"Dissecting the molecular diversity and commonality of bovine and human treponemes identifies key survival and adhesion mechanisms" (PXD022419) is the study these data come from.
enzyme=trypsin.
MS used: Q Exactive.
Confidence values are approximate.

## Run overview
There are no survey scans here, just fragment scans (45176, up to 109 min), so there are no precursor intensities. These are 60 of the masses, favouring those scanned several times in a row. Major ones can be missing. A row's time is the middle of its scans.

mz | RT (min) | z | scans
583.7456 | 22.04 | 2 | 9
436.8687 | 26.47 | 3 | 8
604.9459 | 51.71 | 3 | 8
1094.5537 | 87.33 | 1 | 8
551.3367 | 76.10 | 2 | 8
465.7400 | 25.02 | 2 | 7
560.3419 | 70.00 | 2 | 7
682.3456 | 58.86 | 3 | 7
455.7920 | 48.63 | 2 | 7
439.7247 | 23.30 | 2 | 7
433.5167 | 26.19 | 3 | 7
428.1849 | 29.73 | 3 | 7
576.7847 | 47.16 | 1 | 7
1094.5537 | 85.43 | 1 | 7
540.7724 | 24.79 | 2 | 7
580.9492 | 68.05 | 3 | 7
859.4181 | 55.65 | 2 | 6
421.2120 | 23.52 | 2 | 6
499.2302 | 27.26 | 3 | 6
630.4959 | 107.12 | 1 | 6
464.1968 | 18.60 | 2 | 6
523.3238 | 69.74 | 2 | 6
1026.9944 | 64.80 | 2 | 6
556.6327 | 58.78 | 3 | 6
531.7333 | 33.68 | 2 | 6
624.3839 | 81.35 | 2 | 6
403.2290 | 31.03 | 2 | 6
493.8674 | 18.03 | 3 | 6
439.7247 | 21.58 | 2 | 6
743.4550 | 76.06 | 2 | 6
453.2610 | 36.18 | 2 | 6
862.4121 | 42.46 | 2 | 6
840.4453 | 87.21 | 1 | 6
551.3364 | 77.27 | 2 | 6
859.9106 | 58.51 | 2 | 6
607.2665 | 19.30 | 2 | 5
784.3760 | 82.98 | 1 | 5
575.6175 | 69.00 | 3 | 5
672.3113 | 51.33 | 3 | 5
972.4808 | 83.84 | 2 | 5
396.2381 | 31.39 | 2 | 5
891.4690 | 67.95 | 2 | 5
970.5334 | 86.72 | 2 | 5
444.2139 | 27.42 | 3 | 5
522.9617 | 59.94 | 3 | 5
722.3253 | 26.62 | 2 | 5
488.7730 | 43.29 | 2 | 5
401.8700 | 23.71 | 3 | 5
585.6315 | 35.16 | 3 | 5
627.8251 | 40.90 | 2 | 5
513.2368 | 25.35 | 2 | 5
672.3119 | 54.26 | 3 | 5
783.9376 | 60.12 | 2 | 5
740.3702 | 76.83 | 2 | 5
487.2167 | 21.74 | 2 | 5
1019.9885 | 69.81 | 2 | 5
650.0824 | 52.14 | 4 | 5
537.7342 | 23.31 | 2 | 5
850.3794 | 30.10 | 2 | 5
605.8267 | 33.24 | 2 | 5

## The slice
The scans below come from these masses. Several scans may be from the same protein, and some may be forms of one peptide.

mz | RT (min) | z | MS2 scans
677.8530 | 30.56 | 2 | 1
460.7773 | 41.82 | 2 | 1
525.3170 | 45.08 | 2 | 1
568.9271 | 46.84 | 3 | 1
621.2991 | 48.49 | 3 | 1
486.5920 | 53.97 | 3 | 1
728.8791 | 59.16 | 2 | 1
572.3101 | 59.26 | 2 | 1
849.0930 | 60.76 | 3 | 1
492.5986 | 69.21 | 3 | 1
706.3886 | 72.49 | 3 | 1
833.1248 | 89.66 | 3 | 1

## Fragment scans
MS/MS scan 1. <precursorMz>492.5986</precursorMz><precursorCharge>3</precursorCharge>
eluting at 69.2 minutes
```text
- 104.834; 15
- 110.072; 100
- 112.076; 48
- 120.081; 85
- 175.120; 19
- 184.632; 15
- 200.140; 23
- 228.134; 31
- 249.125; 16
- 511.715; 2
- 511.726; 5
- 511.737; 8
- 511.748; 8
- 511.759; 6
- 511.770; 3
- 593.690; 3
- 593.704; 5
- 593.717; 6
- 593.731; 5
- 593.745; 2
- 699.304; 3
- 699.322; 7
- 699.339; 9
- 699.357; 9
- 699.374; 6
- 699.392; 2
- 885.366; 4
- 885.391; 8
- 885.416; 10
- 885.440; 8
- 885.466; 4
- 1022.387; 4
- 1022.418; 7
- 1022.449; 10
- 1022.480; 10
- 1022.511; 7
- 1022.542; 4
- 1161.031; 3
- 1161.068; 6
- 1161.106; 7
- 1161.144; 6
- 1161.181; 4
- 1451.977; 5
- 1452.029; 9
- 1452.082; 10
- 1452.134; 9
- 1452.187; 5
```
Peptide candidates:
1. LNLIHWFFTER 98%
Fragment assignments: [(110.072, "immonium H"), (120.081, "immonium F"), (228.134, "b2"), (200.140, "a2"), (175.120, "y1"), (249.125, "FT internal"), (1022.480, "y7"), (885.416, "y6"), (699.339, "y5"), (511.748, "y7++")]

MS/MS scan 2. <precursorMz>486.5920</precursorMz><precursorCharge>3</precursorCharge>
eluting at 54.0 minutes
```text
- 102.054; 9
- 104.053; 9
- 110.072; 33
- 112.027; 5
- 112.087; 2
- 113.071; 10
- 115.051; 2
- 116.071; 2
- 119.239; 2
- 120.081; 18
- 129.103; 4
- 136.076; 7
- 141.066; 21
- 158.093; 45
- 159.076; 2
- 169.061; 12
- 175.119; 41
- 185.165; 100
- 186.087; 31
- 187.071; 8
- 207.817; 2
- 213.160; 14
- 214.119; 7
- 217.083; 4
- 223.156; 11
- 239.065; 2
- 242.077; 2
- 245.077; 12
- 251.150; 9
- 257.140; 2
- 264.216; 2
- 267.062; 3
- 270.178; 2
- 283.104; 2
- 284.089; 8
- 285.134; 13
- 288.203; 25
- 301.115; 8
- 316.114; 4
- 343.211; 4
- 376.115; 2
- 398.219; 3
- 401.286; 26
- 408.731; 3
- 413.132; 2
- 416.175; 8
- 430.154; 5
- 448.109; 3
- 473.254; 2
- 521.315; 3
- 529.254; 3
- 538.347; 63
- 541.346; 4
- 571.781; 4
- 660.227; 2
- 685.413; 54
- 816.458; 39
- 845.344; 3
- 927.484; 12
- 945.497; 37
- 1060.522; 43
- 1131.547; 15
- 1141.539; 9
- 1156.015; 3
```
Peptide candidates:
1. LVNADEMFHILR 99%
Fragment assignments: [(185.165, "a2"), (538.347, "y4"), (685.413, "y5"), (158.093, "y1-NH3"), (1060.522, "y8"), (175.119, "y1"), (816.458, "y6"), (945.497, "y7"), (110.072, "immonium H"), (186.087, "NA internal"), (401.286, "y3"), (288.203, "y2"), (120.081, "immonium F"), (213.160, "b2"), (285.134, "FH internal"), (245.077, "DE internal"), (927.484, "y7-H2O"), (223.156, "HI-CO internal"), (104.053, "immonium M"), (251.150, "HI internal"), (102.054, "immonium E"), (416.175, "MFH internal"), (301.115, "NAD internal"), (187.071, "AD internal"), (214.119, "VN internal"), (430.154, "NADE internal"), (217.083, "DE-CO internal"), (316.114, "ADE internal"), (343.211, "y5++"), (521.315, "y4-NH3"), (408.731, "y6++"), (398.219, "FHI internal"), (376.115, "DEM internal"), (473.254, "y7++"), (159.076, "AD-CO internal"), (257.140, "FH-CO internal"), (112.087, "immonium R-NH3")]

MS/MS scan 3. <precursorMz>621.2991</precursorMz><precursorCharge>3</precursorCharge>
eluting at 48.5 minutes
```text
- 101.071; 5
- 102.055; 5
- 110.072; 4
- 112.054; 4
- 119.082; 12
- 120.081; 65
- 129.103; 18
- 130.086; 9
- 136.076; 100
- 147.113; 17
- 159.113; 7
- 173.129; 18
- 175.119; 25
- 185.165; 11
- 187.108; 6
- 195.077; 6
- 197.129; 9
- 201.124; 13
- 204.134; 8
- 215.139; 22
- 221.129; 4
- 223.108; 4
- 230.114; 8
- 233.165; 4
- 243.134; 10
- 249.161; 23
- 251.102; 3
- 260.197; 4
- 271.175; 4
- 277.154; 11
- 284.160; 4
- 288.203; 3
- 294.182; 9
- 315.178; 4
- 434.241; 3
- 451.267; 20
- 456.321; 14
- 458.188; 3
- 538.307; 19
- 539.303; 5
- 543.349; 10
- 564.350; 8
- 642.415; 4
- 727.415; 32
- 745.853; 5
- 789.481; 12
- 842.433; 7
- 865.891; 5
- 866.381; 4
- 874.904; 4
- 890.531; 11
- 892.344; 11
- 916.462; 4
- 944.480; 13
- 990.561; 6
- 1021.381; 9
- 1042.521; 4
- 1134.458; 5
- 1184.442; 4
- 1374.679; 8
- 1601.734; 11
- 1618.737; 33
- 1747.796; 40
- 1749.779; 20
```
Peptide candidates:
1. IEEDRDNFDYIYLR with an M+1 precursor 99%
Fragment assignments: [(136.076, "immonium Y"), (120.081, "immonium F"), (1747.796, "y13"), (1618.737, "y12"), (727.415, "y5"), (175.119, "y1"), (249.161, "YI-CO internal"), (215.139, "a2"), (451.267, "y3"), (1601.734, "y12-NH3"), (277.154, "YI internal"), (243.134, "b2"), (564.350, "y4"), (1374.679, "y10"), (842.433, "y6"), (102.055, "immonium E"), (865.891, "y13-NH3++"), (1134.458, "b9"), (271.175, "y2-NH3"), (288.203, "y2"), (434.241, "y3-NH3")]

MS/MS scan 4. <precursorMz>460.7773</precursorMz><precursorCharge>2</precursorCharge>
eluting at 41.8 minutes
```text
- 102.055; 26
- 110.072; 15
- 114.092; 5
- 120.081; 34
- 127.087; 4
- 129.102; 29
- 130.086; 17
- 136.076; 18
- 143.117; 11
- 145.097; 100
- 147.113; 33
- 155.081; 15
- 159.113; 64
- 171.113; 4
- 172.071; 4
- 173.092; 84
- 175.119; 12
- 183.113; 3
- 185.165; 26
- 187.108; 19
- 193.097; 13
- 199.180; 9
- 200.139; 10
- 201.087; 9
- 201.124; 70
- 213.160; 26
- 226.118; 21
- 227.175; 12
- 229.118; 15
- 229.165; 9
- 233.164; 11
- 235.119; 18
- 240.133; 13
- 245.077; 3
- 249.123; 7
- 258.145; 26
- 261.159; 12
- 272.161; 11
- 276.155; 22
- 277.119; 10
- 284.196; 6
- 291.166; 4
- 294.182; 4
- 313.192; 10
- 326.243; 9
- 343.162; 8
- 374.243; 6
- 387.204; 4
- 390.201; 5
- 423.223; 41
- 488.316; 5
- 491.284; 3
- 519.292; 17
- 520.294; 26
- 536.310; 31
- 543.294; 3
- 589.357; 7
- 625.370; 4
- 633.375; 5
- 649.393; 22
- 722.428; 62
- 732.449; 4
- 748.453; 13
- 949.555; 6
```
Peptide candidates:
1. TAVILFEK 99%
Fragment assignments: [(145.097, "a2"), (173.092, "b2"), (423.223, "y3"), (120.081, "immonium F"), (147.113, "y1"), (536.310, "y4"), (129.102, "y1-H2O"), (258.145, "y2-H2O"), (102.055, "immonium E"), (649.393, "y5"), (276.155, "y2"), (130.086, "y1-NH3"), (155.081, "b2-H2O"), (748.453, "y6"), (272.161, "b3"), (326.243, "VIL internal"), (284.196, "AVI internal"), (374.243, "ILF internal"), (390.201, "LFE internal")]

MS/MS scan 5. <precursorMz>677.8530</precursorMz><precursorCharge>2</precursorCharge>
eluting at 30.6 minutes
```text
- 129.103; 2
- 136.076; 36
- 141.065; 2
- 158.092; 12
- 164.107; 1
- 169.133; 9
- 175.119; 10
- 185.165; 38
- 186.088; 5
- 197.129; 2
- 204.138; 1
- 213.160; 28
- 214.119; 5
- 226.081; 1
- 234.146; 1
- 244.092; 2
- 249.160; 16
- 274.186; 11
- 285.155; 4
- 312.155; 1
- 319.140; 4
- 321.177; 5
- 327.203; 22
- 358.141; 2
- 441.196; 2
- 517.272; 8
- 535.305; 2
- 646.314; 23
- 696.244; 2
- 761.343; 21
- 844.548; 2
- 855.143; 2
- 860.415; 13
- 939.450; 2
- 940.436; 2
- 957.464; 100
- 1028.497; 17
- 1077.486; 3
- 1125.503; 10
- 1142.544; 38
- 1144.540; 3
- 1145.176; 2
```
Peptide candidates:
1. IVNAPVDENEVR 99%
Fragment assignments: [(957.464, "y8"), (1142.544, "y10"), (185.165, "a2"), (213.160, "b2"), (646.314, "y5"), (327.203, "b3"), (761.343, "y6"), (1028.497, "y9"), (860.415, "y7"), (158.092, "y1-NH3"), (274.186, "y2"), (175.119, "y1"), (169.133, "PV-CO internal"), (517.272, "y4"), (186.088, "NA internal"), (214.119, "VN internal"), (285.155, "VNA internal"), (197.129, "PV internal"), (939.450, "y8-H2O"), (940.436, "y8-NH3"), (244.092, "EN internal"), (441.196, "PVDE internal"), (312.155, "PVD internal"), (226.081, "EN-H2O internal")]

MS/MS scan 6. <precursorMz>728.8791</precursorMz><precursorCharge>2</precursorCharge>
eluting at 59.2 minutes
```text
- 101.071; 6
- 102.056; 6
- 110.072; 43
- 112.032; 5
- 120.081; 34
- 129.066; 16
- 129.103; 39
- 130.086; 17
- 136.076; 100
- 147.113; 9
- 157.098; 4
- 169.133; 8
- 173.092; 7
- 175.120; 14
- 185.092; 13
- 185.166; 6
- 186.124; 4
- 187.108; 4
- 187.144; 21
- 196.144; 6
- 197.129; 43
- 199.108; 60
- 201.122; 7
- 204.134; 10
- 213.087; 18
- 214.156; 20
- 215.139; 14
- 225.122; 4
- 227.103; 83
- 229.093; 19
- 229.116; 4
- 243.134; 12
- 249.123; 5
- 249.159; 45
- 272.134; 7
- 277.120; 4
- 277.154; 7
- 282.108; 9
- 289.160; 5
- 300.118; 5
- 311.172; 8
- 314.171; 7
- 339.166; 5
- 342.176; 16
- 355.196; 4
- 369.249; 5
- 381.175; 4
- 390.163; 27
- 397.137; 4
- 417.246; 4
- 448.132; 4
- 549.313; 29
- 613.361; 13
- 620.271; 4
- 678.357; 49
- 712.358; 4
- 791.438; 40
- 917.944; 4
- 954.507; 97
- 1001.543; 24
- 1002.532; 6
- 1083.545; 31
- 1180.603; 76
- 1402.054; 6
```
Peptide candidates:
1. YLPEYIEFINR 99%
Fragment assignments: [(136.076, "immonium Y"), (954.507, "y7"), (227.103, "PE internal"), (1180.603, "y9"), (199.108, "PE-CO internal"), (678.357, "y5"), (249.159, "a2"), (791.438, "y6"), (120.081, "immonium F"), (1083.545, "y8"), (549.313, "y4"), (390.163, "PEY internal"), (215.139, "IE-CO internal"), (175.120, "y1"), (243.134, "IE internal"), (272.134, "y2-NH3"), (277.154, "b2"), (102.056, "immonium E"), (289.160, "y2"), (249.123, "EF-CO internal"), (277.120, "EF internal"), (225.122, "IE-H2O internal")]

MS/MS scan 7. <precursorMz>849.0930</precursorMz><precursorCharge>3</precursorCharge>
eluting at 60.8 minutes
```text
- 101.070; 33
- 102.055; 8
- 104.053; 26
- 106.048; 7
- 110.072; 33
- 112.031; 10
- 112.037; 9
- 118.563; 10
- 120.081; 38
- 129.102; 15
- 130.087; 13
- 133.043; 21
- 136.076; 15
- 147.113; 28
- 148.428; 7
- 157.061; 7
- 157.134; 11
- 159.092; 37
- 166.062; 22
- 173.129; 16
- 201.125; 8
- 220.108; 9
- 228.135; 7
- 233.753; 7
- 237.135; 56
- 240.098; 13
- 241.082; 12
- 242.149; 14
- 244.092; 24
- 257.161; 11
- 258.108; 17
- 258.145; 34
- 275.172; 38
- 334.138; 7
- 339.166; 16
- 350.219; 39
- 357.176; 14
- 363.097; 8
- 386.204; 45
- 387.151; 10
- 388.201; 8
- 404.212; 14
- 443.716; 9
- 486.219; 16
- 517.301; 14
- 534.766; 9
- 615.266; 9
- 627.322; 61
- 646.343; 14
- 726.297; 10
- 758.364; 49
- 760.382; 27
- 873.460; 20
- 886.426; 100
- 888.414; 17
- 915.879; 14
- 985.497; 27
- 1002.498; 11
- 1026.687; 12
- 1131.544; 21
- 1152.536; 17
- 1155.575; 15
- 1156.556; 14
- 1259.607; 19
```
Peptide candidates:
1. VHLYNMQVTSLQEELNEIEQK 99%
Fragment assignments: [(886.426, "b7"), (627.322, "b5"), (237.135, "b2"), (758.364, "b6"), (386.204, "y3-H2O"), (350.219, "b3"), (275.172, "y2"), (258.145, "y2-NH3"), (110.072, "immonium H"), (101.070, "immonium Q"), (147.113, "y1"), (760.382, "y6"), (985.497, "b8"), (104.053, "immonium M"), (244.092, "NE internal"), (1131.544, "y9"), (873.460, "y7"), (1259.607, "y10"), (258.108, "QE internal"), (339.166, "ELN-H2O internal"), (173.129, "VT-CO internal"), (486.219, "EELN internal"), (129.102, "y1-H2O"), (1155.575, "b10-H2O"), (136.076, "immonium Y"), (517.301, "y4"), (646.343, "y5"), (404.212, "y3"), (357.176, "ELN internal"), (1156.556, "b10-NH3"), (242.149, "LQ internal"), (240.098, "QE-H2O internal"), (130.087, "y1-NH3"), (1002.498, "y8"), (257.161, "y2-H2O"), (387.151, "QEE internal"), (534.766, "b9-H2O++"), (443.716, "b7++"), (201.125, "VT internal"), (102.055, "immonium E"), (228.135, "QV internal")]

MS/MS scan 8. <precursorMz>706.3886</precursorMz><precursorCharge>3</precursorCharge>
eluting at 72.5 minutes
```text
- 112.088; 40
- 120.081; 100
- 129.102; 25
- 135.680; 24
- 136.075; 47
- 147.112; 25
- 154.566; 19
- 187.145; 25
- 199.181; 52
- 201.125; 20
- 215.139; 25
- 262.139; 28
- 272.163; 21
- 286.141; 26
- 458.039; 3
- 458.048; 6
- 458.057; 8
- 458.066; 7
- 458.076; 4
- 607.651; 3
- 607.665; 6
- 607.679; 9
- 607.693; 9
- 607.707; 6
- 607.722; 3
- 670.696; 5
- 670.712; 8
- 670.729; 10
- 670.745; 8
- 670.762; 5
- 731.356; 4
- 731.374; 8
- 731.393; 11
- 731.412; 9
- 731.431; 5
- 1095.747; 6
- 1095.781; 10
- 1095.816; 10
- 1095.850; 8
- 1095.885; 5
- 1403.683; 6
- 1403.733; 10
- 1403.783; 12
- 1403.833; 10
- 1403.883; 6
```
Peptide candidates: no peptide assigned

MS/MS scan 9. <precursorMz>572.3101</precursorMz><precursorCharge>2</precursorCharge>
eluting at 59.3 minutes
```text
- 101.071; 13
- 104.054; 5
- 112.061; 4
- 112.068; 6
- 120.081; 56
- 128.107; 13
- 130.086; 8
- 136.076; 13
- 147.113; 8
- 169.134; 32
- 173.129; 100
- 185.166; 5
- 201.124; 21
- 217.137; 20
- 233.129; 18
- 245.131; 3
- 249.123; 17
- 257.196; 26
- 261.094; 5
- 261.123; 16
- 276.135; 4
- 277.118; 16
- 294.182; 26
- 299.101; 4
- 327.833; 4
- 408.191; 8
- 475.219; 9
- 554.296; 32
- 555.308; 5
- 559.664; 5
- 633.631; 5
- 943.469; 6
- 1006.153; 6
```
Peptide candidates:
1. TVFELPYFK 95%
Fragment assignments: [(173.129, "a2"), (120.081, "immonium F"), (554.296, "y4"), (294.182, "y2"), (201.124, "b2"), (233.129, "PY-CO internal"), (249.123, "FE-CO internal"), (261.123, "PY internal"), (277.118, "FE internal"), (136.076, "immonium Y"), (130.086, "y1-NH3"), (147.113, "y1"), (408.191, "PYF internal")]

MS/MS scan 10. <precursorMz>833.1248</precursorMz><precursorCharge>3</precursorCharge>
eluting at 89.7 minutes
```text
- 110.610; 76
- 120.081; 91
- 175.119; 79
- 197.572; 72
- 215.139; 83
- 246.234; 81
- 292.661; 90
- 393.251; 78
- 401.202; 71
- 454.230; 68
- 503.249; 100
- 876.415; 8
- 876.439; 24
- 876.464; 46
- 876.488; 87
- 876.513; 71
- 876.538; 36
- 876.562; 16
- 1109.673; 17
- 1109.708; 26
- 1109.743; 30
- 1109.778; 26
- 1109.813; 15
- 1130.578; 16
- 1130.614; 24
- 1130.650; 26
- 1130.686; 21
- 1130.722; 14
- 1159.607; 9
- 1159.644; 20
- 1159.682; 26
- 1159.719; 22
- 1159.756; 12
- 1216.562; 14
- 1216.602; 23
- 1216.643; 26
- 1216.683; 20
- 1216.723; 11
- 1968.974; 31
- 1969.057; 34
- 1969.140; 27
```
Peptide candidates:
1. ELTGILPQLDEEGLLFLIEQAR 60%
Fragment assignments: [(503.249, "y4"), (120.081, "immonium F"), (876.488, "y7"), (215.139, "a2"), (175.119, "y1"), (401.202, "b4"), (454.230, "PQLD internal"), (1159.682, "y10")]

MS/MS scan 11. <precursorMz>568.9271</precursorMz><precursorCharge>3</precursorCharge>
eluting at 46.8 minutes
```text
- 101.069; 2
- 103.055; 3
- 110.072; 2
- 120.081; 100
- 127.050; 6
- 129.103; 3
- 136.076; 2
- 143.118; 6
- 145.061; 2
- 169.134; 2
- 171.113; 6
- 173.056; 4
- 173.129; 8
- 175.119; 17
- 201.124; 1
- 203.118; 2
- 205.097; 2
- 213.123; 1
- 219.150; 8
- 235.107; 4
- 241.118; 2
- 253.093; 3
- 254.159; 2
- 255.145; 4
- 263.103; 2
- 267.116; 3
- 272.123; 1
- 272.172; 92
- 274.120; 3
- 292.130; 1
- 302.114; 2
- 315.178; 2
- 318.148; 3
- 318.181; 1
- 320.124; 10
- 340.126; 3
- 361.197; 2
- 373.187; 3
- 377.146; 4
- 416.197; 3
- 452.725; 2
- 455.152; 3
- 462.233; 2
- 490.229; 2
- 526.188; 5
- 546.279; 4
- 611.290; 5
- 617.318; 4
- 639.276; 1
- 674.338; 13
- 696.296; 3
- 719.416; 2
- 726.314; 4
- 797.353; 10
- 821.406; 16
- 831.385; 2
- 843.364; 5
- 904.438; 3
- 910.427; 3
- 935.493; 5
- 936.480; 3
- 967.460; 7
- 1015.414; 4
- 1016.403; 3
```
Peptide candidates:
1. GDFVGDFGLADSHDPR 99%
Fragment assignments: [(120.081, "immonium F"), (272.172, "y2"), (175.119, "y1"), (797.353, "y7"), (320.124, "b3"), (967.460, "y9"), (171.113, "GL internal"), (143.118, "GL-CO internal"), (611.290, "y5"), (173.056, "b2"), (377.146, "GDFG internal"), (235.107, "DF-CO internal"), (726.314, "y6"), (255.145, "y2-NH3"), (455.152, "DSHD internal"), (340.126, "DSH internal"), (253.093, "HD internal"), (110.072, "immonium H"), (302.114, "b3-H2O"), (263.103, "DF internal"), (205.097, "FG internal"), (145.061, "a2"), (254.159, "y2-H2O"), (318.181, "FGL internal"), (272.123, "VGD internal"), (292.130, "a3")]

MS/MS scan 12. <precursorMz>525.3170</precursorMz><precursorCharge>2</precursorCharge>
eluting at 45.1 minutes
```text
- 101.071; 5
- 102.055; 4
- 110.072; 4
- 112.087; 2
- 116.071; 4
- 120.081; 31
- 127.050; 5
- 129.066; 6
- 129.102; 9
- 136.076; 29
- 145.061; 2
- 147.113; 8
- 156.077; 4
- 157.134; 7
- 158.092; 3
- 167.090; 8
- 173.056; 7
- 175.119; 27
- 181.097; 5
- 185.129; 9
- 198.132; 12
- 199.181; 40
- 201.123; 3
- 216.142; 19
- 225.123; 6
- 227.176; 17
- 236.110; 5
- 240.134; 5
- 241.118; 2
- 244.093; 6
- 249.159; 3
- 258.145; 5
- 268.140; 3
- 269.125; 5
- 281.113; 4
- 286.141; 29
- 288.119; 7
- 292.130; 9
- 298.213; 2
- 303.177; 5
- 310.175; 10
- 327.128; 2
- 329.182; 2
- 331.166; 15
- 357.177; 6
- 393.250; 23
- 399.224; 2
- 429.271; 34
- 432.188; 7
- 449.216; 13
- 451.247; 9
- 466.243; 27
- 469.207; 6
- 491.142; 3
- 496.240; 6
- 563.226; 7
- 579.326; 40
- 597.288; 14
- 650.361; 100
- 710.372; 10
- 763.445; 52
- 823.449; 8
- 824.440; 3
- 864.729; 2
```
Peptide candidates:
1. LLIITGEYK 99%
Fragment assignments: [(199.181, "a2"), (136.076, "immonium Y"), (227.176, "b2"), (597.288, "y5"), (310.175, "y2"), (710.372, "y6"), (129.102, "y1-H2O"), (823.449, "y7"), (147.113, "y1"), (496.240, "y4"), (102.055, "immonium E")]

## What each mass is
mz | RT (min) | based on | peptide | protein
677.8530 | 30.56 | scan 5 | IVNAPVDENEVR | Uncharacterized protein (S5ZYF6)
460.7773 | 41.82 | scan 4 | TAVILFEK | Phosphatidylglycerol lysyltransferase C-terminal domain-containing protein (S5ZT83)
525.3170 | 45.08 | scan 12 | LLIITGEYK | Phosphatidylglycerol lysyltransferase C-terminal domain-containing protein (S5ZT83)
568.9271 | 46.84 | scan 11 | GDFVGDFGLADSHDPR | Uncharacterized protein (S5ZYF6)
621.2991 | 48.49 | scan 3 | IEEDRDNFDYIYLR with an M+1 precursor | Phosphatidylglycerol lysyltransferase C-terminal domain-containing protein (S5ZT83)
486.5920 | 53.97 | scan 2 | LVNADEMFHILR | Uncharacterized protein (S5ZYF6)
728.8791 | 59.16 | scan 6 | YLPEYIEFINR | Phosphatidylglycerol lysyltransferase C-terminal domain-containing protein (S5ZT83)
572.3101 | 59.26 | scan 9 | TVFELPYFK | Phosphatidylglycerol lysyltransferase C-terminal domain-containing protein (S5ZT83)
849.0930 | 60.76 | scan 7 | VHLYNMQVTSLQEELNEIEQK | Uncharacterized protein (S5ZYF6)
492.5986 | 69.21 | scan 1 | LNLIHWFFTER | Uncharacterized protein (S5ZYF6)
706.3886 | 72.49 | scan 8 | unknown | -
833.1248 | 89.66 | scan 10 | ELTGILPQLDEEGLLFLIEQAR (uncertain) | Uncharacterized protein (S5ZYF6), if the peptide is right

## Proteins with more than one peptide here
- Scans 1, 2, 5, 7 and 11: 5 peptides of Uncharacterized protein (TPE_0577, S5ZYF6, Treponema pedis). These scans cover residues 79-99 and 137-187 of its 203 residues. Scan 10 may belong here too.
- Scans 3, 4, 6, 9 and 12: 5 peptides of Phosphatidylglycerol lysyltransferase C-terminal domain-containing protein (TPE_0849, S5ZT83, Treponema pedis). These scans cover residues 56-64, 104-112, 116-129, 231-238 and 257-267 of its 297 residues.